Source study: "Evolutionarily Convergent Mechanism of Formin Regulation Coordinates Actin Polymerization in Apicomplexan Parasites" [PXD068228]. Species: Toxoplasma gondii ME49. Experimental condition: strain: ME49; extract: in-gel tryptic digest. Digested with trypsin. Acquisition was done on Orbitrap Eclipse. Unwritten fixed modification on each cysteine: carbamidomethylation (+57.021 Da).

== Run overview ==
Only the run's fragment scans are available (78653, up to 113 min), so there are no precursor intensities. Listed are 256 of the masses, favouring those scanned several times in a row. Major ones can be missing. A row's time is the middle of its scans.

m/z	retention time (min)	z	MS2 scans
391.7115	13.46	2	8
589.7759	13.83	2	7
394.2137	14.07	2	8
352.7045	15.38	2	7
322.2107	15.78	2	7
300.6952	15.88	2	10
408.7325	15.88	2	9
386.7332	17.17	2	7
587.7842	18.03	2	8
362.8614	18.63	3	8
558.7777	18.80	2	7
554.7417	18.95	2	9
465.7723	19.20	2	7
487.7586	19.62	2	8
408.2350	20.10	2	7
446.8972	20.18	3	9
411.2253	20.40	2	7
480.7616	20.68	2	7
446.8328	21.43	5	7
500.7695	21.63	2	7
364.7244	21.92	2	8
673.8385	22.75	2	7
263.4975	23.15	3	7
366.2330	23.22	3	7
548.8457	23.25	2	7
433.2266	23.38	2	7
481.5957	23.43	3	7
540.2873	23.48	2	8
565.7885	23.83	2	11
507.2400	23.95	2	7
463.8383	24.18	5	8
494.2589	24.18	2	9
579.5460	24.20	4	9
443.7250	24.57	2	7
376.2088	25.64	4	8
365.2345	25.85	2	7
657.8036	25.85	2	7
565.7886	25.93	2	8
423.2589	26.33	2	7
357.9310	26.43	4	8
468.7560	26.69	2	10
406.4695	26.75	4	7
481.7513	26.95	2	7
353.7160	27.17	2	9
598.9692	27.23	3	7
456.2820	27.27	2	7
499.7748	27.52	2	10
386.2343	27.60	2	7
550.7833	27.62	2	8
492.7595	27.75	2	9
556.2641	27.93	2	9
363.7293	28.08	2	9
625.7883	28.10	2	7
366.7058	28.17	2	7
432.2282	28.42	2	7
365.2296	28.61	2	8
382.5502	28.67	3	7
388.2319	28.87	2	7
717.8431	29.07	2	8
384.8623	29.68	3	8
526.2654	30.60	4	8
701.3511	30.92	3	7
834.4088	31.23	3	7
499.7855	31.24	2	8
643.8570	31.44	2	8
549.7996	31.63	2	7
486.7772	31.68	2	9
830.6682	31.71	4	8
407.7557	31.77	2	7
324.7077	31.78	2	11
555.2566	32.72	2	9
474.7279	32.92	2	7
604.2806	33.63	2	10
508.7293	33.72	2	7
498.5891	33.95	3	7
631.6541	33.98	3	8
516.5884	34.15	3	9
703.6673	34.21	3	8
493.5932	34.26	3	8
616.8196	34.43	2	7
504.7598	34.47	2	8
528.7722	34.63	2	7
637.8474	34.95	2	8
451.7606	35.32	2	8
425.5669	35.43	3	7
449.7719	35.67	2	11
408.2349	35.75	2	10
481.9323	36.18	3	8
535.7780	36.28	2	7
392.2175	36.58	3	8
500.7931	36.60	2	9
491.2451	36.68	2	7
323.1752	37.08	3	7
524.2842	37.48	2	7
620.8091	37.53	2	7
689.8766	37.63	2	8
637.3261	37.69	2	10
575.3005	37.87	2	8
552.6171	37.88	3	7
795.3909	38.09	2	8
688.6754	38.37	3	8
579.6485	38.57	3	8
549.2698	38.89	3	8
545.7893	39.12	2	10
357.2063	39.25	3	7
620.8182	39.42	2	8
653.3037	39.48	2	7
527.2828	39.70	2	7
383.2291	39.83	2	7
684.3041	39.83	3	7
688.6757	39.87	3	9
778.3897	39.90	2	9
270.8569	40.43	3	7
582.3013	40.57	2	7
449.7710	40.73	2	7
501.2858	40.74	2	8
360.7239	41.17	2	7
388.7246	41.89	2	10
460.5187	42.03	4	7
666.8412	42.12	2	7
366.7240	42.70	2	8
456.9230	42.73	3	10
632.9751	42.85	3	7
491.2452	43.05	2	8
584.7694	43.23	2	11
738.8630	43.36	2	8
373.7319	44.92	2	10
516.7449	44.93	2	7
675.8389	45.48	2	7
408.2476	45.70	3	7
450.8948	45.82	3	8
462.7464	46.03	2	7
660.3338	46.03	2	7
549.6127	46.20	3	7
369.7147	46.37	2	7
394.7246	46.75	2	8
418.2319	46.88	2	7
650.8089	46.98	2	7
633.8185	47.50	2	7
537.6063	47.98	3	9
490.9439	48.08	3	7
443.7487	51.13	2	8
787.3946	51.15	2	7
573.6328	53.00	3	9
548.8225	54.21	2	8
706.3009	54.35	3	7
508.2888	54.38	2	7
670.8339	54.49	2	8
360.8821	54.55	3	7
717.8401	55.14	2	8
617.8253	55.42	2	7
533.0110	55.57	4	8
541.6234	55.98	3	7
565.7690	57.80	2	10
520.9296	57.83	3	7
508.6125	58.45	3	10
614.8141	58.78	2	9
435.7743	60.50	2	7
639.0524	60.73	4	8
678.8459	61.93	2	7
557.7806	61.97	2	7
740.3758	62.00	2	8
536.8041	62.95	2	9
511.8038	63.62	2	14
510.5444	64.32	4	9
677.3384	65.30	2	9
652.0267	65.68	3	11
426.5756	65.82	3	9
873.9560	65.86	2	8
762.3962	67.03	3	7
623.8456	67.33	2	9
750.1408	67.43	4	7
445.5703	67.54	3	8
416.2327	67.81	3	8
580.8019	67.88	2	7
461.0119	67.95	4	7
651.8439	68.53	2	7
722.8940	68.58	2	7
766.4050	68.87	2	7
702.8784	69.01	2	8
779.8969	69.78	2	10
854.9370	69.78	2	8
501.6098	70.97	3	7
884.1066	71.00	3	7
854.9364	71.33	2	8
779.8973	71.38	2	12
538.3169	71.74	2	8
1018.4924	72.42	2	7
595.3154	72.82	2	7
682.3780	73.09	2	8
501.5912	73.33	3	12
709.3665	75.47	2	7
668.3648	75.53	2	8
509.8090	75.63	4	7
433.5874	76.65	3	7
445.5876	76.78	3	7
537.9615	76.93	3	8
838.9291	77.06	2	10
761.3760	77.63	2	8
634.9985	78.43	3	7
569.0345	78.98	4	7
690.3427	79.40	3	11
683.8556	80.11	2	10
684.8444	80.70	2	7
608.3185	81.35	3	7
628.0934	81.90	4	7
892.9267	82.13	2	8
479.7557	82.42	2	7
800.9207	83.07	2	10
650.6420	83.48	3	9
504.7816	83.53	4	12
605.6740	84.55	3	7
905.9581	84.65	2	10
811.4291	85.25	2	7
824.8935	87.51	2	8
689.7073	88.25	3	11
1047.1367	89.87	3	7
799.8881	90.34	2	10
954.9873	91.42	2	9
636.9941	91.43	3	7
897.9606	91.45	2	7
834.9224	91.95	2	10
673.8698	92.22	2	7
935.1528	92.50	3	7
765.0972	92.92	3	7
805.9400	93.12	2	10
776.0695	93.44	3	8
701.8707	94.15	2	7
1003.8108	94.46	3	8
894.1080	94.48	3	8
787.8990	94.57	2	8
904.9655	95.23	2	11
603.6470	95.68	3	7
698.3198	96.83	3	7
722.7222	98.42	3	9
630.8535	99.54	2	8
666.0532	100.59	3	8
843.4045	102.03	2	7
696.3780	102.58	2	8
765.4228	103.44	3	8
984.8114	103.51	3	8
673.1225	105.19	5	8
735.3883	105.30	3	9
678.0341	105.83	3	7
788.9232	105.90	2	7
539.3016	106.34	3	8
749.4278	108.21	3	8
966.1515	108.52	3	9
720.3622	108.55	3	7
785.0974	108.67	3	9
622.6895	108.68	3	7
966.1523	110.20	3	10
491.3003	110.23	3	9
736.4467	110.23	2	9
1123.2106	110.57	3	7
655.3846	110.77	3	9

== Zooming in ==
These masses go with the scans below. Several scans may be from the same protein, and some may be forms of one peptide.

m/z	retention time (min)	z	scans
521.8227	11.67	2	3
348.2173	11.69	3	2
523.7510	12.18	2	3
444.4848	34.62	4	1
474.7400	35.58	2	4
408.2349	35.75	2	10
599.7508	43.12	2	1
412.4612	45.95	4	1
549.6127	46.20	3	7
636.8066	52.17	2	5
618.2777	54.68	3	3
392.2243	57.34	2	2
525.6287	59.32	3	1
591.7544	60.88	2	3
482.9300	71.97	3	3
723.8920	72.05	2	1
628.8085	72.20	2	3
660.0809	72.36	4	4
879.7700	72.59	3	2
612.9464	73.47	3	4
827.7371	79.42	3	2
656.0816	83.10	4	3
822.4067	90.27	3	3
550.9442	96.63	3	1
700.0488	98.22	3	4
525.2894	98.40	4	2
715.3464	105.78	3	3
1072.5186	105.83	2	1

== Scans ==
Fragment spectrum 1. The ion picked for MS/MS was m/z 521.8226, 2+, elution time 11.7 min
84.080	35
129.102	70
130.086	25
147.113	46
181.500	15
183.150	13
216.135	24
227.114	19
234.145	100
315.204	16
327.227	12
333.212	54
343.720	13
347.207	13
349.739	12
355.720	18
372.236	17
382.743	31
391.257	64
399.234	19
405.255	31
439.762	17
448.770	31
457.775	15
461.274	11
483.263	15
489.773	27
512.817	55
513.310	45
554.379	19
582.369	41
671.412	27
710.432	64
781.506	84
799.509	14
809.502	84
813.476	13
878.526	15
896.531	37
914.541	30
Fragment assignments: 234.145 -> y_2; 781.506 -> a_7; 809.502 -> b_7; 129.102 -> y_1-H2O; 710.432 -> b_6; 512.817 -> precursor-H2O++; 333.212 -> y_3; 147.113 -> y_1; 513.310 -> precursor-NH3++; 582.369 -> b_5; 896.531 -> b_8; 84.080 -> imm K-NH3; 405.255 -> b_7++; 448.770 -> b_8++; 671.412 -> y_6; 130.086 -> y_1-NH3; 216.135 -> y_2-H2O; 554.379 -> a_5; 227.114 -> b_2-NH3; 355.720 -> b_6++; 439.762 -> b_8-H2O++; 372.236 -> b_3; 315.204 -> y_3-H2O; 878.526 -> b_8-H2O; 799.509 -> y_7; 347.207 -> b_6-NH3++; 461.274 -> y_4
Candidate: SRKPIQVSK, probability 0.99
From: IMC sub-compartment protein ISP3 (ISP3, A0A125YUT6)

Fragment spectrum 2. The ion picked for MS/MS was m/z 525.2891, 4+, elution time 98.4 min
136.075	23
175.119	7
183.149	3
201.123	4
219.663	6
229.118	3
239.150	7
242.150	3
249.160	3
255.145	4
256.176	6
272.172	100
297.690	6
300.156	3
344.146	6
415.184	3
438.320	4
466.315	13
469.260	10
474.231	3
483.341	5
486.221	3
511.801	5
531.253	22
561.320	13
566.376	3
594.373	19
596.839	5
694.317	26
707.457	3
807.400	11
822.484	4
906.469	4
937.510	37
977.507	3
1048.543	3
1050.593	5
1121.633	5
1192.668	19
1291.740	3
Fragment assignments: 272.172 -> y_2; 937.510 -> b_8; 694.317 -> y_6; 136.075 -> imm Y; 531.253 -> y_5; 594.373 -> b_5; 1192.668 -> b_11; 561.320 -> b_10++; 466.315 -> b_4; 807.400 -> y_7; 469.260 -> b_8++; 175.119 -> y_1; 239.150 -> b_2-NH3; 297.690 -> b_5++; 256.176 -> b_2; 344.146 -> LDD internal; 596.839 -> b_11++; 1121.633 -> b_10; 1050.593 -> b_9; 255.145 -> y_2-NH3; 822.484 -> b_7; 438.320 -> a_4; 201.123 -> LD-CO internal; 906.469 -> y_8; 229.118 -> LD internal; 242.150 -> IQ internal; 1291.740 -> b_12; 977.507 -> y_9; 566.376 -> a_5; 300.156 -> DIA internal; 474.231 -> y_4; 1048.543 -> y_10; 415.184 -> DDIA internal; 707.457 -> b_6
Candidate: VRPIQLDDIAAVLYGSDPR, probability 0.99
From: IMC sub-compartment protein ISP3 (ISP3, A0A125YUT6)

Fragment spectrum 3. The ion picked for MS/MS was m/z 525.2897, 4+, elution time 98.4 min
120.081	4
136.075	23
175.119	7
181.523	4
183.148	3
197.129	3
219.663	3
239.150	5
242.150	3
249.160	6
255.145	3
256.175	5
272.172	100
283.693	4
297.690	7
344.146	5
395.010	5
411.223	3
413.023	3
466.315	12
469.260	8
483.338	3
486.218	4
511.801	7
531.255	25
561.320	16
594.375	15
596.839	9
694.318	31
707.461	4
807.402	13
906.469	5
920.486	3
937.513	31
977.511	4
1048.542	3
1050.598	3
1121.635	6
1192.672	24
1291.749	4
The same precursor as scan 2 and at about the same time. Recurring here: that scan's y_1, y_2, y_5, y_6, y_7, y_8, y_9 and y_10.
Fragment assignments: 272.172 -> y_2; 937.513 -> b_8; 694.318 -> y_6; 531.255 -> y_5; 1192.672 -> b_11; 136.075 -> imm Y; 561.320 -> b_10++; 594.375 -> b_5; 807.402 -> y_7; 466.315 -> b_4; 596.839 -> b_11++; 469.260 -> b_8++; 297.690 -> b_5++; 175.119 -> y_1; 1121.635 -> b_10; 906.469 -> y_8; 239.150 -> b_2-NH3; 344.146 -> LDD internal; 256.175 -> b_2; 1291.749 -> b_12; 977.511 -> y_9; 120.081 -> b_2-NH3++; 707.461 -> b_6; 242.150 -> IQ internal; 1048.542 -> y_10; 255.145 -> y_2-NH3; 1050.598 -> b_9; 920.486 -> b_8-NH3
Candidate: VRPIQLDDIAAVLYGSDPR, probability 0.99
From: IMC sub-compartment protein ISP3 (ISP3, A0A125YUT6)

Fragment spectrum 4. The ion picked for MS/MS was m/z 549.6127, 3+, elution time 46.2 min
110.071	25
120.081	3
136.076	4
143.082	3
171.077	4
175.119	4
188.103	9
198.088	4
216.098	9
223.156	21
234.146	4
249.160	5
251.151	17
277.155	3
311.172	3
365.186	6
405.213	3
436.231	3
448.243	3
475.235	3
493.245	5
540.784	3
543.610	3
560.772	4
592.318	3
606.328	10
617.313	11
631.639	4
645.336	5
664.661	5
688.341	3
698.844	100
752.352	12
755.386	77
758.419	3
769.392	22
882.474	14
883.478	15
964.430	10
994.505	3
Fragment assignments: 698.844 -> y_12++; 755.386 -> y_13++; 110.071 -> imm H; 223.156 -> a_2; 251.151 -> b_2; 752.352 -> y_7; 617.313 -> y_11++; 964.430 -> y_9; 249.160 -> LY-CO internal; 175.119 -> y_1; 136.076 -> imm Y; 560.772 -> y_10++; 277.155 -> LY internal; 436.231 -> y_4; 592.318 -> y_6; 448.243 -> b_7++; 120.081 -> imm F; 543.610 -> precursor-H2O+++
Candidate: HLYIRPDCGVGGFR, probability 0.99
From: Ribosomal protein RPS19 (RPS19, S8F069)

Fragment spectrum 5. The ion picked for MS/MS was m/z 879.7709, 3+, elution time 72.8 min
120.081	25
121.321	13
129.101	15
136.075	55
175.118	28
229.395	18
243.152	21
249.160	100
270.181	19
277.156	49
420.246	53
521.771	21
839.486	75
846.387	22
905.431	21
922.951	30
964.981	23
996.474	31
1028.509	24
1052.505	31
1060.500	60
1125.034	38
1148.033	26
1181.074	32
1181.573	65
Fragment assignments: 249.160 -> a_2; 839.486 -> y_7; 1181.573 -> y_20++ isotope; 1060.500 -> y_18++; 136.075 -> imm Y; 420.246 -> y_7++; 277.156 -> b_2; 1181.074 -> y_20++; 996.474 -> y_17++; 922.951 -> y_16++; 175.118 -> y_1; 120.081 -> imm F; 1028.509 -> y_18-CH4SO++; 905.431 -> b_7-NH3; 243.152 -> y_4++; 270.181 -> GLV internal
Candidate: YILQQFEEM[Oxidation]GLVESDPEKPGRR, probability 0.90
From: Ribosomal protein RPS19 (RPS19, S8F069)

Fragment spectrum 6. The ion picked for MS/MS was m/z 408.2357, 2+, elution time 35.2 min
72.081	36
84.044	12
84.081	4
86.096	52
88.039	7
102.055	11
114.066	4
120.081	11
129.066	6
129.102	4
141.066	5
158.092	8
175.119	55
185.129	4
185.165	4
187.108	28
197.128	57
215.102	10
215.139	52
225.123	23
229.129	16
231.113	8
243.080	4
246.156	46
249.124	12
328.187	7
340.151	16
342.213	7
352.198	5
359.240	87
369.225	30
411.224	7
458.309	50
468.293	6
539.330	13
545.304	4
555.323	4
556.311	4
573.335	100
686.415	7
Fragment assignments: 573.335 -> y_5; 359.240 -> y_3; 175.119 -> y_1; 86.096 -> imm L/I; 215.139 -> a_2; 458.309 -> y_4; 246.156 -> y_2; 72.081 -> imm V; 187.108 -> DV-CO internal; 225.123 -> b_2-H2O; 229.129 -> y_2-NH3; 340.151 -> b_3-H2O; 84.044 -> imm E-H2O; 102.055 -> a_1; 215.102 -> DV internal; 158.092 -> y_1-NH3; 88.039 -> imm D; 342.213 -> y_3-NH3; 328.187 -> LDV internal; 686.415 -> y_6; 555.323 -> y_5-H2O; 556.311 -> y_5-NH3; 185.129 -> IA internal
Candidate: ELDVIAR, probability 0.99
From: Ribosomal protein RPS19 (RPS19, S8F069)

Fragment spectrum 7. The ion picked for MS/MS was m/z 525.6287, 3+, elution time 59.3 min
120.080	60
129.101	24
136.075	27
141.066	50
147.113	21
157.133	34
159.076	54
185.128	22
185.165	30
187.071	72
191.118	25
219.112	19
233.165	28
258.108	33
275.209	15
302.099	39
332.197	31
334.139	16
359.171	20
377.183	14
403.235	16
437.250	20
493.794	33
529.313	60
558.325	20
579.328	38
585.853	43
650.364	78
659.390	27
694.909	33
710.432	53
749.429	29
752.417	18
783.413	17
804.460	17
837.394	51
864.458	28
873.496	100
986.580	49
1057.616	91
Fragment assignments: 873.496 -> y_7; 1057.616 -> y_9; 187.071 -> b_2; 529.313 -> y_9++; 120.080 -> imm F; 159.076 -> a_2; 710.432 -> y_6; 986.580 -> y_8; 585.853 -> y_10++; 157.133 -> IA-CO internal; 258.108 -> b_3; 493.794 -> y_8++; 694.909 -> y_12++; 332.197 -> AFI internal; 659.390 -> y_11++; 136.075 -> imm Y; 191.118 -> AF-CO internal; 129.101 -> y_1-H2O; 185.128 -> IA internal; 147.113 -> y_1; 437.250 -> y_7++; 219.112 -> AF internal; 752.417 -> y_13++; 403.235 -> AFIA internal; 334.139 -> DAF internal; 275.209 -> y_2
Candidate: ADAFIALYANHLKK, probability 0.99
From: Ribosomal protein RPS19 (RPS19, S8F069)

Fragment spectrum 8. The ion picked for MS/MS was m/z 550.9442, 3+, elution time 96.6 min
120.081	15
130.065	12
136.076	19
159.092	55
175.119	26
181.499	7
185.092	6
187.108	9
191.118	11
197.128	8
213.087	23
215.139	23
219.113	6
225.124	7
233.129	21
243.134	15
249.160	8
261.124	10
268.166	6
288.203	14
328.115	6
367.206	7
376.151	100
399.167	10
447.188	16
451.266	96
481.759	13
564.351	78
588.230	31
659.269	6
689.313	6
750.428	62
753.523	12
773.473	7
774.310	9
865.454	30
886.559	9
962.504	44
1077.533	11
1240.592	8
Fragment assignments: 376.151 -> PYD internal; 451.266 -> y_3; 564.351 -> y_4; 750.428 -> y_5; 159.092 -> imm W; 962.504 -> y_7; 588.230 -> PYDPD internal; 865.454 -> y_6; 175.119 -> y_1; 215.139 -> a_2; 213.087 -> DP internal; 233.129 -> PY-CO internal; 136.076 -> imm Y; 447.188 -> APYD internal; 243.134 -> b_2; 288.203 -> y_2; 481.759 -> y_7++; 1077.533 -> y_8; 261.124 -> PY internal; 399.167 -> PDW internal; 774.310 -> PYDPDW internal; 1240.592 -> y_9; 367.206 -> y_5-NH3++; 225.124 -> b_2-H2O; 689.313 -> b_6; 328.115 -> DPD internal; 185.092 -> DP-CO internal
Candidate: ELAPYDPDWLYIR, probability 0.99
From: Ribosomal protein RPS19 (RPS19, S8F069)

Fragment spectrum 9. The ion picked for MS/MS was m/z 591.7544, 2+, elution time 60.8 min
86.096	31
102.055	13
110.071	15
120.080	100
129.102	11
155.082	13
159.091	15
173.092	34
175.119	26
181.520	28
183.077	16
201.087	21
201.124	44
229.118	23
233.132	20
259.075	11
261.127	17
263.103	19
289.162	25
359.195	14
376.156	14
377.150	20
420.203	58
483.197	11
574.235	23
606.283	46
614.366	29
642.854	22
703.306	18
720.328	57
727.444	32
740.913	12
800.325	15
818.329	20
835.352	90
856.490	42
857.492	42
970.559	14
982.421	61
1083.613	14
Fragment assignments: 120.080 -> imm F; 835.352 -> y_6; 982.421 -> y_7; 420.203 -> y_3; 720.328 -> y_5; 606.283 -> y_4; 173.092 -> a_2; 175.119 -> y_1; 289.162 -> y_2; 201.087 -> b_2; 818.329 -> y_6-NH3; 263.103 -> FD internal; 183.077 -> b_2-H2O; 159.091 -> imm W; 102.055 -> a_1; 483.197 -> y_7-NH3++
Candidate: EAFDNWMNR, probability 0.99
From: IMC sub-compartment protein ISP3 (ISP3, A0A125YUT6)

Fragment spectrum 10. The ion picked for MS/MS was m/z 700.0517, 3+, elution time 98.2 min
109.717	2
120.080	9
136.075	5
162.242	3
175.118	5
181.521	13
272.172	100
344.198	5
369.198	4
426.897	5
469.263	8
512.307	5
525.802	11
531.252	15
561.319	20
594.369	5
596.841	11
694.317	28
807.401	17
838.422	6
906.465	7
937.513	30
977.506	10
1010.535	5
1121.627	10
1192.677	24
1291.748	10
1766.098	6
Same neutral mass as scan 3, in a different charge state and at about the same time. Recurring here: that scan's b_12, y_1, y_2, y_5, y_6, y_7, y_8 and y_9.
Fragment assignments: 272.172 -> y_2; 937.513 -> b_8; 694.317 -> y_6; 1192.677 -> b_11; 561.319 -> b_10++; 807.401 -> y_7; 531.252 -> y_5; 525.802 -> b_9++; 596.841 -> b_11++; 977.506 -> y_9; 1291.748 -> b_12; 1121.627 -> b_10; 120.080 -> b_2-NH3++; 469.263 -> b_8++; 906.465 -> y_8; 594.369 -> b_5; 136.075 -> imm Y; 175.118 -> y_1
Candidate: VRPIQLDDIAAVLYGSDPR, probability 0.99
From: IMC sub-compartment protein ISP3 (ISP3, A0A125YUT6)

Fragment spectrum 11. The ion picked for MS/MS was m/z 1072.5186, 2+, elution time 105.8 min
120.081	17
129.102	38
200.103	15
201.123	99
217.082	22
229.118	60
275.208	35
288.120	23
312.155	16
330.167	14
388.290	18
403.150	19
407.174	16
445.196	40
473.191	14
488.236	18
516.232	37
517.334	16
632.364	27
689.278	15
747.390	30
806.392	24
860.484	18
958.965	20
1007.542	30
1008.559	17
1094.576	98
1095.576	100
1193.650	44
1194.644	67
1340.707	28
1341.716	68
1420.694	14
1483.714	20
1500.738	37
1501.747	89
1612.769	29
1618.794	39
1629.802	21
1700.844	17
Fragment assignments: 1095.576 -> y_9 isotope; 201.123 -> a_2; 1094.576 -> y_9; 229.118 -> b_2; 1193.650 -> y_10; 445.196 -> b_4; 129.102 -> y_1-H2O; 516.232 -> b_5; 1500.738 -> y_12; 275.208 -> y_2; 747.390 -> y_6; 1007.542 -> y_8; 1340.707 -> y_11; 632.364 -> y_5; 806.392 -> y_13-NH3++; 288.120 -> TDA internal; 217.082 -> TD internal; 1483.714 -> y_12-NH3; 388.290 -> y_3; 488.236 -> a_5; 860.484 -> y_7; 120.081 -> imm F; 517.334 -> y_4; 312.155 -> b_3-H2O; 407.174 -> CFV internal; 200.103 -> AQ internal; 330.167 -> b_3; 473.191 -> LDDE internal
Candidate: DITDAQCFVSFLDDEIKK, probability 0.99
From: IMC sub-compartment protein ISP3 (ISP3, A0A125YUT6)

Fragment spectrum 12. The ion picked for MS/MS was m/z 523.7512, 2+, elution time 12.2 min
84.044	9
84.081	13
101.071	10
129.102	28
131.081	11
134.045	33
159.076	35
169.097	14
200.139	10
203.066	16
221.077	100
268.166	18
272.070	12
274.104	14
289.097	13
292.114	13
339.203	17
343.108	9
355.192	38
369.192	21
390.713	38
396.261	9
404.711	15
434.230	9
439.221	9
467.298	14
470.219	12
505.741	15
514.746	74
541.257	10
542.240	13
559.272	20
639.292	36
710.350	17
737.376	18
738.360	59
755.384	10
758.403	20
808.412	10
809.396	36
Fragment assignments: 221.077 -> y_2; 514.746 -> precursor-H2O++; 738.360 -> b_7-NH3; 809.396 -> b_8-NH3; 639.292 -> b_6-NH3; 159.076 -> AS internal; 134.045 -> y_1; 369.192 -> b_7-H2O++; 559.272 -> y_6; 758.403 -> y_8; 268.166 -> PAV internal; 737.376 -> b_7-H2O; 339.203 -> PAVA internal; 203.066 -> y_2-H2O; 404.711 -> b_8-H2O++; 274.104 -> y_3-H2O; 169.097 -> PA internal; 289.097 -> b_2; 292.114 -> y_3; 84.081 -> imm K-NH3; 470.219 -> b_4-H2O; 272.070 -> b_2-NH3; 131.081 -> AS-CO internal; 808.412 -> b_8-H2O; 101.071 -> a_1; 755.384 -> b_7; 200.139 -> AK internal; 541.257 -> y_6-H2O; 396.261 -> KPAV internal; 343.108 -> b_3-NH3; 84.044 -> imm Q-NH3
Candidate: QCAKPAVASD, probability 0.99
From: Ribosomal protein RPS19 (RPS19, S8F069)

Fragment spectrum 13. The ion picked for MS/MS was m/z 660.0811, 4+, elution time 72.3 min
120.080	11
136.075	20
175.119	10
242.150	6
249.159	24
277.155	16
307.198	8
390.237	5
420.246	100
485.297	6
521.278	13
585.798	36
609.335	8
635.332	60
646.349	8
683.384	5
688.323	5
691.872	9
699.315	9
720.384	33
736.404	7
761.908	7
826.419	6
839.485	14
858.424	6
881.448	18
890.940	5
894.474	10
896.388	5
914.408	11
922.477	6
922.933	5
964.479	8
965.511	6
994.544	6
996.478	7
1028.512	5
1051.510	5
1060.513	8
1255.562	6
The same neutral mass as scan 5, at another charge. Shared peaks include scan 5's b_2, y_1, y_7, y_7++, y_17++ and y_18++.
Fragment assignments: 420.246 -> y_7++; 635.332 -> y_11++; 585.798 -> y_10++; 720.384 -> y_13++; 249.159 -> a_2; 136.075 -> imm Y; 277.155 -> b_2; 839.485 -> y_7; 521.278 -> y_9++; 120.080 -> imm F; 175.119 -> y_1; 894.474 -> a_7; 691.872 -> y_12++; 646.349 -> b_5; 1060.513 -> y_18++; 307.198 -> y_5++; 964.479 -> y_17-CH4SO++; 996.478 -> y_17++; 485.297 -> y_4; 1255.562 -> b_10; 922.477 -> b_7; 826.419 -> y_15-CH4SO++; 242.150 -> LQ internal; 858.424 -> y_15++; 1051.510 -> b_8; 390.237 -> b_3; 1028.512 -> y_18-CH4SO++
Candidate: YILQQFEEM[Oxidation]GLVESDPEKPGRR, probability 0.99
From: Ribosomal protein RPS19 (RPS19, S8F069)

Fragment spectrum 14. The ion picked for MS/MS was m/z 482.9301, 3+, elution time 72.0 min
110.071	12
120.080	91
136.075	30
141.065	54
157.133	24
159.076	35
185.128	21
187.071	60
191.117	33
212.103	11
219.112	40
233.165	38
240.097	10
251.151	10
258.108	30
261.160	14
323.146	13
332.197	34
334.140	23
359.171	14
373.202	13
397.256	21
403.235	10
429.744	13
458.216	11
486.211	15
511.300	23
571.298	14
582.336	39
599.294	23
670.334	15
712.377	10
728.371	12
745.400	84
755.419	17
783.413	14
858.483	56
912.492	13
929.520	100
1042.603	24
Compared with scan 7, this peptide measures about 128.10 Da lighter. Shared peaks include scan 7's b_2 and b_3. Moved by the same mass, divided by the ion's charge: scan 7's y_6 to 582.336 (y_5 here), y_7 to 745.400 (y_6 here), y_7++ to 373.202 (y_6++ here), y_8 to 858.483 (y_7 here), y_8++ to 429.744 (y_7++ here).
Fragment assignments: 929.520 -> y_8; 120.080 -> imm F; 745.400 -> y_6; 187.071 -> b_2; 858.483 -> y_7; 219.112 -> AF internal; 582.336 -> y_5; 233.165 -> FI-CO internal; 159.076 -> a_2; 332.197 -> AFI internal; 191.117 -> AF-CO internal; 136.075 -> imm Y; 258.108 -> b_3; 1042.603 -> y_9; 157.133 -> IA-CO internal; 511.300 -> y_4; 334.140 -> DAF internal; 397.256 -> y_3; 185.128 -> IA internal; 486.211 -> YANH internal; 261.160 -> FI internal; 912.492 -> y_8-NH3; 429.744 -> y_7++; 323.146 -> ANH internal; 373.202 -> y_6++; 728.371 -> y_6-NH3; 110.071 -> imm H; 240.097 -> b_3-H2O; 251.151 -> HL internal; 403.235 -> AFIA internal
Candidate: ADAFIALYANHLK, probability 0.99
From: Ribosomal protein RPS19 (RPS19, S8F069)

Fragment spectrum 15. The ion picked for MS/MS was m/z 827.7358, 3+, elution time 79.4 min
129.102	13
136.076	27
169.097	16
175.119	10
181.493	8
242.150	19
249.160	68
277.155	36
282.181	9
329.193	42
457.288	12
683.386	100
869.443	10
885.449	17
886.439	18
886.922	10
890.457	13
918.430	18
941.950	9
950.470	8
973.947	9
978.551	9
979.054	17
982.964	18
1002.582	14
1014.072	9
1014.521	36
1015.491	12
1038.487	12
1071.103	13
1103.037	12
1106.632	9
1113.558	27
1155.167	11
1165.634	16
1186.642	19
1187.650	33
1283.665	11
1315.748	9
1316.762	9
Relative to scan 5, this peptide measures about 156.11 Da lighter. Recurring here: scan 5's b_2 and y_1. Moved by the same mass, divided by the ion's charge: scan 5's y_7 to 683.386 (y_6 here), y_17++ to 918.430 (y_16++ here), y_20++ to 1103.037 (y_19++ here).
Fragment assignments: 683.386 -> y_6; 249.160 -> a_2; 329.193 -> y_3; 277.155 -> b_2; 136.076 -> imm Y; 1113.558 -> y_10; 242.150 -> LQ internal; 918.430 -> y_16++; 885.449 -> y_8; 457.288 -> y_4; 1103.037 -> y_19++; 1283.665 -> y_12; 175.119 -> y_1; 973.947 -> y_17-NH3++
Candidate: YILQQFEEM[Oxidation]GLVESDPEKPGR, probability 0.90
From: Ribosomal protein RPS19 (RPS19, S8F069)

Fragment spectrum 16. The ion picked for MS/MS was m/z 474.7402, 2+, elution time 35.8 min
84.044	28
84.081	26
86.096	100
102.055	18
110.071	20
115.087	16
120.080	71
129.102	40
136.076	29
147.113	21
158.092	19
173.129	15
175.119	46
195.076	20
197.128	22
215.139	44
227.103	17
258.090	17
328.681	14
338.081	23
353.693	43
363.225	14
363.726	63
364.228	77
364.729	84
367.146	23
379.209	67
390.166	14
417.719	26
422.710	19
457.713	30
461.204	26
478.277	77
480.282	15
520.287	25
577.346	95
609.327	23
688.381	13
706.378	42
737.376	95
Fragment assignments: 577.346 -> y_5; 737.376 -> y_6; 478.277 -> y_4; 120.080 -> imm F; 379.209 -> y_3; 175.119 -> y_1; 417.719 -> y_7++; 195.076 -> b_2-NH3; 158.092 -> y_1-NH3
Candidate: NPCVVGFR, probability 0.99
From: IMC sub-compartment protein ISP3 (ISP3, A0A125YUT6)

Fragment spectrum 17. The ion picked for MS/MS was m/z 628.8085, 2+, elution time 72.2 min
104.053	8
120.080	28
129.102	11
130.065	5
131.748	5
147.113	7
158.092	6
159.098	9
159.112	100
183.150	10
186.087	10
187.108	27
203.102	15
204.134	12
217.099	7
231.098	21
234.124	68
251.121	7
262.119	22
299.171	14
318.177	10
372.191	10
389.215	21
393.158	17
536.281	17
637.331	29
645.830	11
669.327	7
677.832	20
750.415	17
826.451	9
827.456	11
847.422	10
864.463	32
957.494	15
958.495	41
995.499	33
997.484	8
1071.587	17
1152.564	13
Fragment assignments: 234.124 -> a_2; 995.499 -> y_8; 864.463 -> y_7; 637.331 -> y_5; 120.080 -> imm F; 262.119 -> b_2; 389.215 -> y_3; 536.281 -> y_4; 393.158 -> b_3; 750.415 -> y_6; 129.102 -> y_1-H2O; 372.191 -> y_3-NH3; 847.422 -> y_7-NH3; 104.053 -> imm M; 147.113 -> y_1
Candidate: NFMNLTFNQK, probability 0.99
From: IMC sub-compartment protein ISP3 (ISP3, A0A125YUT6)

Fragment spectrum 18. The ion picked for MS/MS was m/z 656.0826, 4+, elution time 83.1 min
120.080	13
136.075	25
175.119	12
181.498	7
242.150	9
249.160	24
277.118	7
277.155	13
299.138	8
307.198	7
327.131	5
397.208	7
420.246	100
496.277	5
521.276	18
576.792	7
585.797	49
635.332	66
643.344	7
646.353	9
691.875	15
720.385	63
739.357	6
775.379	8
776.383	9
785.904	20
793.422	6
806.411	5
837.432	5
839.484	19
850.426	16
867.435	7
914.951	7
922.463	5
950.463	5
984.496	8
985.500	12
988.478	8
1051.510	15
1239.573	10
Relative to scan 5, this peptide measures about 15.99 Da lighter. Shared peaks include scan 5's b_2, y_1, y_7 and y_7++. Shifted by that mass, divided by the ion's charge: scan 5's y_16++ to 914.951, y_17++ to 988.478.
Fragment assignments: 420.246 -> y_7++; 635.332 -> y_11++; 720.385 -> y_13++; 585.797 -> y_10++; 136.075 -> imm Y; 249.160 -> a_2; 785.904 -> y_14++; 839.484 -> y_7; 521.276 -> y_9++; 850.426 -> y_15++; 691.875 -> y_12++; 1051.510 -> b_8; 120.080 -> imm F; 277.155 -> b_2; 175.119 -> y_1; 1239.573 -> b_10; 646.353 -> b_5; 242.150 -> LQ internal; 988.478 -> y_17++; 307.198 -> y_5++; 576.792 -> y_10-H2O++; 277.118 -> FE internal; 914.951 -> y_16++; 793.422 -> b_6; 922.463 -> b_7
Candidate: YILQQFEEMGLVESDPEKPGRR, probability 0.99
From: Ribosomal protein RPS19 (RPS19, S8F069)

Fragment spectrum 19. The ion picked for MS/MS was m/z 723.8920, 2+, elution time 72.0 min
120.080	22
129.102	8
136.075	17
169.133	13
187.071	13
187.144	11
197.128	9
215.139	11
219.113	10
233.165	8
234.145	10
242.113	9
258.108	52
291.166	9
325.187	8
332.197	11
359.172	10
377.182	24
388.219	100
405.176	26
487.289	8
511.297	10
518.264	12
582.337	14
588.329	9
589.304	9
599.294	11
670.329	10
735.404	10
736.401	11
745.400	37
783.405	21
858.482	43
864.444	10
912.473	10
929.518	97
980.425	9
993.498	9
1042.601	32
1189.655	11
The same neutral mass as scan 14, at another charge and at about the same time. Shared peaks include that scan's b_2, b_3, y_4, y_5, y_6, y_7, y_8 and y_9.
Fragment assignments: 929.518 -> y_8; 258.108 -> b_3; 858.482 -> y_7; 745.400 -> y_6; 1042.601 -> y_9; 405.176 -> b_4; 377.182 -> a_4; 120.080 -> imm F; 136.075 -> imm Y; 582.337 -> y_5; 187.071 -> b_2; 518.264 -> b_5; 1189.655 -> y_10; 332.197 -> AFI internal; 511.297 -> y_4; 219.113 -> AF internal; 589.304 -> b_6; 129.102 -> y_1-H2O
Candidate: ADAFIALYANHLK, probability 0.99
From: Ribosomal protein RPS19 (RPS19, S8F069)

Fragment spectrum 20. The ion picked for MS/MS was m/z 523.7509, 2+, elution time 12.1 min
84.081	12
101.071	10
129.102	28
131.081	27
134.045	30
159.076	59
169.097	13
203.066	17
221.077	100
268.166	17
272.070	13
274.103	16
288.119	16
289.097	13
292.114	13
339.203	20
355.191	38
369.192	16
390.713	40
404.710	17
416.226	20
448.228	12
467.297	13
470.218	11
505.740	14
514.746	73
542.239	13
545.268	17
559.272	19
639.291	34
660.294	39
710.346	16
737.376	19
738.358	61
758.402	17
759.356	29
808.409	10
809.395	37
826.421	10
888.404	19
The same precursor as scan 12 and at about the same time. Recurring here: that scan's b_2, y_1, y_2, y_3, y_6 and y_8.
Fragment assignments: 221.077 -> y_2; 514.746 -> precursor-H2O++; 738.358 -> b_7-NH3; 159.076 -> AS internal; 809.395 -> b_8-NH3; 639.291 -> b_6-NH3; 134.045 -> y_1; 131.081 -> AS-CO internal; 339.203 -> PAVA internal; 737.376 -> b_7-H2O; 559.272 -> y_6; 404.710 -> b_8-H2O++; 203.066 -> y_2-H2O; 758.402 -> y_8; 268.166 -> PAV internal; 274.103 -> y_3-H2O; 369.192 -> b_7-H2O++; 272.070 -> b_2-NH3; 292.114 -> y_3; 169.097 -> PA internal; 289.097 -> b_2; 84.081 -> imm K-NH3; 448.228 -> b_9-H2O++; 470.218 -> b_4-H2O; 826.421 -> b_8; 808.409 -> b_8-H2O; 101.071 -> a_1
Candidate: QCAKPAVASD, probability 0.99
From: Ribosomal protein RPS19 (RPS19, S8F069)

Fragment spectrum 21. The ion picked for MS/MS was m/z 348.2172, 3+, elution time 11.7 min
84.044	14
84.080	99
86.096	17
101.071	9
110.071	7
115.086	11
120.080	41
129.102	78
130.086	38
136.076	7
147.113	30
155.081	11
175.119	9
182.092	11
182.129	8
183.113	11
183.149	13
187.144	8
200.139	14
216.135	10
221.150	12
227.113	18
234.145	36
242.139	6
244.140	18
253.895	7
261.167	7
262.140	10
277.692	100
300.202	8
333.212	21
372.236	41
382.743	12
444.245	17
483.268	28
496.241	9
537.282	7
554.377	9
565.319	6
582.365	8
Same neutral mass as scan 1, in a different charge state and at about the same time. The peaks in common include that scan's b_3, b_5, y_1, y_2 and y_3.
Fragment assignments: 84.080 -> imm K-NH3; 129.102 -> y_1-H2O; 372.236 -> b_3; 130.086 -> y_1-NH3; 234.145 -> y_2; 147.113 -> y_1; 333.212 -> y_3; 227.113 -> b_2-NH3; 244.140 -> b_2; 86.096 -> imm L/I; 444.245 -> y_4-NH3; 84.044 -> imm Q-NH3; 216.135 -> y_2-H2O; 554.377 -> a_5; 101.071 -> imm Q; 582.365 -> b_5
Candidate: SRKPIQVSK, probability 0.99
From: IMC sub-compartment protein ISP3 (ISP3, A0A125YUT6)

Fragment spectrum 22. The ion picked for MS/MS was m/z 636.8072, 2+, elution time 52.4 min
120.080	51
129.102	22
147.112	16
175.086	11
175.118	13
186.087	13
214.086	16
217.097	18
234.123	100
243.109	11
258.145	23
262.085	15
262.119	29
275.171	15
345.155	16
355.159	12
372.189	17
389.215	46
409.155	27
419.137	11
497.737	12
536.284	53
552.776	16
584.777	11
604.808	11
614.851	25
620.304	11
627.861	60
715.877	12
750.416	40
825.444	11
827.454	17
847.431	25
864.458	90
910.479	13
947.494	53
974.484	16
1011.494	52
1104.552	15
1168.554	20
Compared with scan 17, this peptide measures about 16.00 Da heavier. Recurring here: that scan's b_2, y_1, y_3, y_4, y_6 and y_7. Shifted by that mass: that scan's b_3 to 409.155, y_8 to 1011.494.
Fragment assignments: 234.123 -> a_2; 864.458 -> y_7; 947.494 -> y_8-CH4SO; 536.284 -> y_4; 1011.494 -> y_8; 120.080 -> imm F; 389.215 -> y_3; 750.416 -> y_6; 262.119 -> b_2; 409.155 -> b_3; 847.431 -> y_7-NH3; 258.145 -> y_2-NH3; 129.102 -> y_1-H2O; 372.189 -> y_3-NH3; 345.155 -> b_3-CH4SO; 147.112 -> y_1; 262.085 -> M[Oxidation]N internal; 275.171 -> y_2; 497.737 -> y_8-NH3++; 243.109 -> NQ internal; 604.808 -> precursor-CH4SO++; 620.304 -> y_5-NH3
Candidate: NFM[Oxidation]NLTFNQK, probability 0.99
From: IMC sub-compartment protein ISP3 (ISP3, A0A125YUT6)

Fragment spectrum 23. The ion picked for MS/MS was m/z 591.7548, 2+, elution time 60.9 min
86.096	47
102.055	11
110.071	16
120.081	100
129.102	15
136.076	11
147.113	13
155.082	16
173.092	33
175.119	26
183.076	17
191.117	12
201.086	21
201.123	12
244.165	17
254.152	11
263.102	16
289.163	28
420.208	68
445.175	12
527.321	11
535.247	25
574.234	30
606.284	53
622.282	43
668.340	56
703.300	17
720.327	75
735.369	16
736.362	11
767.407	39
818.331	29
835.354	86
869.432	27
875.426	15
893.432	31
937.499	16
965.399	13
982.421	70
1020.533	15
The same precursor as scan 9 and at about the same time. Shared peaks include that scan's b_2, y_1, y_2, y_3, y_4, y_5, y_6 and y_7.
Fragment assignments: 120.081 -> imm F; 835.354 -> y_6; 720.327 -> y_5; 982.421 -> y_7; 420.208 -> y_3; 606.284 -> y_4; 173.092 -> a_2; 818.331 -> y_6-NH3; 289.163 -> y_2; 175.119 -> y_1; 201.086 -> b_2; 183.076 -> b_2-H2O; 703.300 -> y_5-NH3; 263.102 -> FD internal; 965.399 -> y_7-NH3; 445.175 -> b_4-H2O; 102.055 -> a_1
Candidate: EAFDNWMNR, probability 0.99
From: IMC sub-compartment protein ISP3 (ISP3, A0A125YUT6)
Probably mixed in: LRPGEDVLGTLSDSGTR [z=3] - 535.247 -> y_5; 622.282 -> y_6; 668.340 -> b_6; 735.369 -> y_7; 767.407 -> b_7; 893.432 -> y_9

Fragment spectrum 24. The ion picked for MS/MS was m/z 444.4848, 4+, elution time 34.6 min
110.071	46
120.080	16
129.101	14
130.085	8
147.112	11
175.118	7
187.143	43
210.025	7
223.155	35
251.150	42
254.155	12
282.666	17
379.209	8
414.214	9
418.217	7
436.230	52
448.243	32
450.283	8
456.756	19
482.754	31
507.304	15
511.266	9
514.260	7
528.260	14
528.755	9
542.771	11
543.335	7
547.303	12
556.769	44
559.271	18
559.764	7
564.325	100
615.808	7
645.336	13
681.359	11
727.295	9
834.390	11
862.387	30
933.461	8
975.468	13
Relative to scan 4, this peptide measures about 128.09 Da heavier. The peaks in common include that scan's b_2 and b_7++. Moved by the same mass, divided by the ion's charge: scan 4's y_4 to 564.325 (y_5 here), y_11++ to 681.359 (y_12++ here).
Fragment assignments: 564.325 -> y_5; 110.071 -> imm H; 556.769 -> b_9++; 251.150 -> b_2; 223.155 -> a_2; 448.243 -> b_7++; 282.666 -> y_5++; 120.080 -> imm F; 507.304 -> y_4; 129.101 -> y_1-H2O; 528.260 -> b_8++; 254.155 -> y_4++; 547.303 -> y_5-NH3; 147.112 -> y_1; 681.359 -> y_12++; 414.214 -> b_3; 450.283 -> y_3; 130.085 -> y_1-NH3; 615.808 -> y_11-H2O++; 418.217 -> GGFR internal
Candidate: HLYIRPDCGVGGFRK, probability 0.99
From: Ribosomal protein RPS19 (RPS19, S8F069)

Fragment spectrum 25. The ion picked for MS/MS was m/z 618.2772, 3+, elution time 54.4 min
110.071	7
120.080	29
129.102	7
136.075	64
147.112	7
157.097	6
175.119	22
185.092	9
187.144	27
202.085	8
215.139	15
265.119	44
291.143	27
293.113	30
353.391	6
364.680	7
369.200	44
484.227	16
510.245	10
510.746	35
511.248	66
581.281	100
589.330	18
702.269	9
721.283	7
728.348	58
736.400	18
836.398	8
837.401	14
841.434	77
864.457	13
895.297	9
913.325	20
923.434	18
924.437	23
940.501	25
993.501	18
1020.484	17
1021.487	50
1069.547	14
Fragment assignments: 581.281 -> y_5; 841.434 -> y_7; 136.075 -> imm Y; 728.348 -> y_6; 265.119 -> a_2; 369.200 -> y_3; 293.113 -> b_2; 120.080 -> imm F; 291.143 -> y_5++; 940.501 -> y_8; 175.119 -> y_1; 913.325 -> b_8; 484.227 -> y_4; 1069.547 -> y_9; 110.071 -> imm H; 364.680 -> y_6++
Candidate: YEAGDTM[Oxidation]EVLFPDGHR, probability 0.99
From: IMC sub-compartment protein ISP3 (ISP3, A0A125YUT6)

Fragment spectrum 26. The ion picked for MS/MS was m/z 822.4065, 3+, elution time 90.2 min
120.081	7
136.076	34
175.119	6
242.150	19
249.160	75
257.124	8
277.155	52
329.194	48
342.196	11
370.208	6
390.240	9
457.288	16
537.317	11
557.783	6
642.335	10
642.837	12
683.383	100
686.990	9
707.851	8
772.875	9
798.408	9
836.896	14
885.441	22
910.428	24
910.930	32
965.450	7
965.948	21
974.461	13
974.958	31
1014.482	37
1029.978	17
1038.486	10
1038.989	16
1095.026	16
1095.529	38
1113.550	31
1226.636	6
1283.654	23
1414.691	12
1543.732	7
Relative to scan 15, the neutral mass is about 15.99 Da lighter. Recurring here: that scan's b_2, y_1, y_3, y_4, y_6, y_8, y_10 and y_12. Shifted by that mass, divided by the ion's charge: scan 15's y_16++ to 910.428, y_19++ to 1095.026.
Fragment assignments: 683.383 -> y_6; 249.160 -> a_2; 277.155 -> b_2; 329.194 -> y_3; 1095.529 -> y_10-H2O; 1014.482 -> y_9; 136.076 -> imm Y; 910.930 -> y_16++ isotope; 1113.550 -> y_10; 910.428 -> y_16++; 1283.654 -> y_12; 885.441 -> y_8; 965.948 -> y_17-NH3++; 242.150 -> LQ internal; 1029.978 -> y_18-NH3++; 1038.989 -> y_18++ isotope; 457.288 -> y_4; 1095.026 -> y_19++; 836.896 -> y_15++; 974.461 -> y_17++; 1414.691 -> y_13; 642.837 -> y_12++ isotope; 342.196 -> y_6++; 1038.486 -> y_18++; 642.335 -> y_12++; 798.408 -> y_7; 390.240 -> b_3; 707.851 -> y_13++; 257.124 -> QQ internal; 120.081 -> imm F; 965.450 -> y_17-H2O++; 1543.732 -> y_14; 1226.636 -> y_11; 370.208 -> LQQ internal; 175.119 -> y_1
Candidate: YILQQFEEMGLVESDPEKPGR, probability 0.99
From: Ribosomal protein RPS19 (RPS19, S8F069)

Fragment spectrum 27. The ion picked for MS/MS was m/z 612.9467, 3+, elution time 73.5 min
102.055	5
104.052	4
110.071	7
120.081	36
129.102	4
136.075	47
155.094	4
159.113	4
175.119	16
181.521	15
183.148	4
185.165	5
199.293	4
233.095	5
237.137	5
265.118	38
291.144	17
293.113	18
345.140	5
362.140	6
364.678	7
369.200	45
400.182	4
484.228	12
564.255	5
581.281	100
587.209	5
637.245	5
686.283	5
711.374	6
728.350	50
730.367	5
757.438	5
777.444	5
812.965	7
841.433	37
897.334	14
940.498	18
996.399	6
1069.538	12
Relative to scan 25, the neutral mass is about 15.99 Da lighter. Shared peaks include that scan's y_4, y_5, y_5++, y_6, y_6++, y_7, y_8 and y_9. Moved by the same mass: that scan's b_8 to 897.334.
Fragment assignments: 581.281 -> y_5; 728.350 -> y_6; 136.075 -> imm Y; 369.200 -> y_3; 265.118 -> a_2; 841.433 -> y_7; 120.081 -> imm F; 940.498 -> y_8; 293.113 -> b_2; 291.144 -> y_5++; 175.119 -> y_1; 897.334 -> b_8; 1069.538 -> y_9; 484.228 -> y_4; 364.678 -> y_6++; 110.071 -> imm H; 996.399 -> b_9; 362.140 -> TME internal; 564.255 -> y_5-NH3; 233.095 -> TM internal; 637.245 -> b_6; 102.055 -> imm E; 345.140 -> AGDT internal; 104.052 -> imm M
Candidate: YEAGDTMEVLFPDGHR, probability 0.99
From: IMC sub-compartment protein ISP3 (ISP3, A0A125YUT6)

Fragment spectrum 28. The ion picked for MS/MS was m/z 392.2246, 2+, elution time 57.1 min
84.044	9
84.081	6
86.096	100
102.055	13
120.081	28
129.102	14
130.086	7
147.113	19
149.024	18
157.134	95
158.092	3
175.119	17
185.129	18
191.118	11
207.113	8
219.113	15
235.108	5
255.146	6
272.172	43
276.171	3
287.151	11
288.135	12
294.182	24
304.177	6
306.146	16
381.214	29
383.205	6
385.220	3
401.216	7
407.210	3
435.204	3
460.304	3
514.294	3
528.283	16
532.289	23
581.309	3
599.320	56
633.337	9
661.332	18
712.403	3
Fragment assignments: 86.096 -> imm L/I; 157.134 -> a_2; 599.320 -> y_5; 381.214 -> y_3; 120.081 -> imm F; 294.182 -> y_2; 147.113 -> y_1; 185.129 -> b_2; 528.283 -> y_4; 306.146 -> AFS internal; 219.113 -> AF internal; 129.102 -> y_1-H2O; 288.135 -> AFS-H2O internal; 191.118 -> AF-CO internal; 207.113 -> FS-CO internal; 130.086 -> y_1-NH3; 84.081 -> imm K-NH3; 235.108 -> FS internal; 276.171 -> y_2-H2O; 712.403 -> y_6; 581.309 -> y_5-H2O; 385.220 -> b_4-H2O
Candidate: AIAFSFK, probability 0.99
From: IMC sub-compartment protein ISP3 (ISP3, A0A125YUT6)

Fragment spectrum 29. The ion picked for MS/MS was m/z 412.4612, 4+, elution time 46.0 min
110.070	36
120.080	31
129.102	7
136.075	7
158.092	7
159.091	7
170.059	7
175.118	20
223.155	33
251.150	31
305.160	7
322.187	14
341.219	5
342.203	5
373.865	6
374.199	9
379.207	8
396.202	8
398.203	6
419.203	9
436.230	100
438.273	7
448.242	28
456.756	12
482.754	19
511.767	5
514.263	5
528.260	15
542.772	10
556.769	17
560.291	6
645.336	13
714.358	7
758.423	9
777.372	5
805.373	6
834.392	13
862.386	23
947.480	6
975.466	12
Same neutral mass as scan 4, at another charge and at about the same time. Recurring here: scan 4's b_2, b_7++, y_1 and y_4.
Fragment assignments: 436.230 -> y_4; 110.070 -> imm H; 223.155 -> a_2; 251.150 -> b_2; 120.080 -> imm F; 448.242 -> b_7++; 175.118 -> y_1; 556.769 -> b_9++; 528.260 -> b_8++; 322.187 -> y_2; 419.203 -> y_4-NH3; 379.207 -> y_3; 396.202 -> b_3-H2O; 136.075 -> imm Y; 305.160 -> y_2-NH3; 158.092 -> y_1-NH3; 342.203 -> b_5++
Candidate: HLYIRPDCGVGGFR, probability 0.99
From: Ribosomal protein RPS19 (RPS19, S8F069)

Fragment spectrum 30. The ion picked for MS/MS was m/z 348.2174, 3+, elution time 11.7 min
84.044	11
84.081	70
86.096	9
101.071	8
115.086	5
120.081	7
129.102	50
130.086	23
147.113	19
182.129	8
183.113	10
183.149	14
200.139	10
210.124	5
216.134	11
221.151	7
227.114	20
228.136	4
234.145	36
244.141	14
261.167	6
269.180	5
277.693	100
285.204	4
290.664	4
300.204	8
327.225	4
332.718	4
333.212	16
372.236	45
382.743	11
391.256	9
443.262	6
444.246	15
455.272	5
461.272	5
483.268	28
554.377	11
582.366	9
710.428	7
The same neutral mass as scan 1, at another charge and at about the same time. The peaks in common include that scan's b_3, b_6, y_1, y_2, y_3 and y_4.
Fragment assignments: 84.081 -> imm K-NH3; 129.102 -> y_1-H2O; 372.236 -> b_3; 234.145 -> y_2; 130.086 -> y_1-NH3; 227.114 -> b_2-NH3; 147.113 -> y_1; 333.212 -> y_3; 444.246 -> y_4-NH3; 244.141 -> b_2; 216.134 -> y_2-H2O; 84.044 -> imm Q-NH3; 86.096 -> imm L/I; 101.071 -> imm Q; 710.428 -> b_6; 443.262 -> y_4-H2O; 461.272 -> y_4
Candidate: SRKPIQVSK, probability 0.99
From: IMC sub-compartment protein ISP3 (ISP3, A0A125YUT6)

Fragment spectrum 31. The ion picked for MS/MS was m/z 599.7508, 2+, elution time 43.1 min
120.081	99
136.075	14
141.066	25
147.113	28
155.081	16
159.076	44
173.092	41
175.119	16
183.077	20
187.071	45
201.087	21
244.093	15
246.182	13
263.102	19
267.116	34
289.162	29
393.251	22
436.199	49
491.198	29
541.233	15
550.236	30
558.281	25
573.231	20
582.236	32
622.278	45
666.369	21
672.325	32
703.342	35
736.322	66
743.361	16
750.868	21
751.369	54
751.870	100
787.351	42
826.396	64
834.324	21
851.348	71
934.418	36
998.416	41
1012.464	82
Against scan 23, the neutral mass is about 15.99 Da heavier. Shared peaks include that scan's b_2, y_1 and y_2. Shifted by that mass: that scan's y_3 to 436.199, y_4 to 622.278, y_5 to 736.322, y_6 to 851.348, y_7 to 998.416.
Fragment assignments: 120.081 -> imm F; 851.348 -> y_6; 736.322 -> y_5; 436.199 -> y_3; 622.278 -> y_4; 787.351 -> y_6-CH4SO; 173.092 -> a_2; 998.416 -> y_7; 934.418 -> y_7-CH4SO; 672.325 -> y_5-CH4SO; 289.162 -> y_2; 491.198 -> y_7-NH3++; 558.281 -> y_4-CH4SO; 201.087 -> b_2; 834.324 -> y_6-NH3; 183.077 -> b_2-H2O; 175.119 -> y_1
Candidate: EAFDNWM[Oxidation]NR, probability 0.99
From: IMC sub-compartment protein ISP3 (ISP3, A0A125YUT6)
Probably mixed in: GEGECCLFVK [z=2] - 147.113 -> y_1; 187.071 -> b_2; 244.093 -> b_3; 246.182 -> y_2; 393.251 -> y_3; 666.369 -> y_5; 826.396 -> y_6; 1012.464 -> y_8

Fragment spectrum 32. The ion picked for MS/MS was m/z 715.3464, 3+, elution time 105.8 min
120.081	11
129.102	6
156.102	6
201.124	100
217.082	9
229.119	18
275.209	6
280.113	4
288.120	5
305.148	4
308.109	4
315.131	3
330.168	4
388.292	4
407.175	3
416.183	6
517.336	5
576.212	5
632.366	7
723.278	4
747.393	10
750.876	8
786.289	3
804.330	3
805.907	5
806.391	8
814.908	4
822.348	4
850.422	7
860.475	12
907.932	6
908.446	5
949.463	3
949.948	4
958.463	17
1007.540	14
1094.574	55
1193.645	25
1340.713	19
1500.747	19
The same neutral mass as scan 11, in a different charge state and at about the same time. The peaks in common include scan 11's y_5, y_6, y_7, y_8, y_9, y_10, y_11 and y_12.
Fragment assignments: 201.124 -> a_2; 1094.574 -> y_9; 1193.645 -> y_10; 1340.713 -> y_11; 1500.747 -> y_12; 229.119 -> b_2; 958.463 -> y_16++; 1007.540 -> y_8; 860.475 -> y_7; 120.081 -> imm F; 747.393 -> y_6; 217.082 -> TD internal; 806.391 -> y_13-NH3++; 750.876 -> y_12++; 632.366 -> y_5; 850.422 -> y_14++; 907.932 -> y_15++; 275.209 -> y_2; 129.102 -> y_1-H2O; 805.907 -> y_13-H2O++; 288.120 -> TDA internal; 517.336 -> y_4; 330.168 -> b_3; 388.292 -> y_3; 949.948 -> y_16-NH3++; 280.113 -> CF-CO internal; 308.109 -> CF internal; 814.908 -> y_13++; 804.330 -> b_7; 407.175 -> CFV internal; 949.463 -> y_16-H2O++; 315.131 -> DAQ internal
Candidate: DITDAQCFVSFLDDEIKK, probability 0.99
From: IMC sub-compartment protein ISP3 (ISP3, A0A125YUT6)

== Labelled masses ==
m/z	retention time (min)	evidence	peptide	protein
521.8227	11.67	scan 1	SRKPIQVSK	ISP3
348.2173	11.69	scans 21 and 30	SRKPIQVSK	ISP3
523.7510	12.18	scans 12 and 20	QCAKPAVASD	RPS19
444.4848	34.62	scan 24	HLYIRPDCGVGGFRK	RPS19
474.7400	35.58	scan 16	NPCVVGFR	ISP3
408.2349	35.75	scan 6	ELDVIAR	RPS19
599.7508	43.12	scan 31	EAFDNWM[Oxidation]NR	ISP3
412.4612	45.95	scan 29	HLYIRPDCGVGGFR	RPS19
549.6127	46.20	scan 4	HLYIRPDCGVGGFR	RPS19
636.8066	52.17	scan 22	NFM[Oxidation]NLTFNQK	ISP3
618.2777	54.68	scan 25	YEAGDTM[Oxidation]EVLFPDGHR	ISP3
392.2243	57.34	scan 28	AIAFSFK	ISP3
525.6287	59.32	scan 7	ADAFIALYANHLKK	RPS19
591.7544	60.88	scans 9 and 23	EAFDNWMNR	ISP3
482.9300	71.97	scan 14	ADAFIALYANHLK	RPS19
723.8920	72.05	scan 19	ADAFIALYANHLK	RPS19
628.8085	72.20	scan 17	NFMNLTFNQK	ISP3
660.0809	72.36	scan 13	YILQQFEEM[Oxidation]GLVESDPEKPGRR	RPS19
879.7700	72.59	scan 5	YILQQFEEM[Oxidation]GLVESDPEKPGRR	RPS19
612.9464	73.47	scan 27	YEAGDTMEVLFPDGHR	ISP3
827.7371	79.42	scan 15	YILQQFEEM[Oxidation]GLVESDPEKPGR	RPS19
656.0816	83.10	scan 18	YILQQFEEMGLVESDPEKPGRR	RPS19
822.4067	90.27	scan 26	YILQQFEEMGLVESDPEKPGR	RPS19
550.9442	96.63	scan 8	ELAPYDPDWLYIR	RPS19
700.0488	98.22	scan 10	VRPIQLDDIAAVLYGSDPR	ISP3
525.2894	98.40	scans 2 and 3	VRPIQLDDIAAVLYGSDPR	ISP3
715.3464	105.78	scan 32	DITDAQCFVSFLDDEIKK	ISP3
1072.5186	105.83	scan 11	DITDAQCFVSFLDDEIKK	ISP3

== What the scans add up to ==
- Scans 1, 2, 3, 9, 10, 11, 16, 17, 21, 22, 23, 25, 27, 28, 30, 31 and 32: 8 peptides of IMC sub-compartment protein ISP3 (ISP3, A0A125YUT6). These scans cover residues 27-60, 72-100, 112-119 and 126-150 of its 164 residues.
- Scans 4, 5, 6, 7, 8, 12, 13, 14, 15, 18, 19, 20, 24, 26 and 29: 9 peptides of Ribosomal protein RPS19 (RPS19, S8F069). These scans cover residues 177-190, 210-222, 229-243, 268-289 and 297-313 of its 313 residues.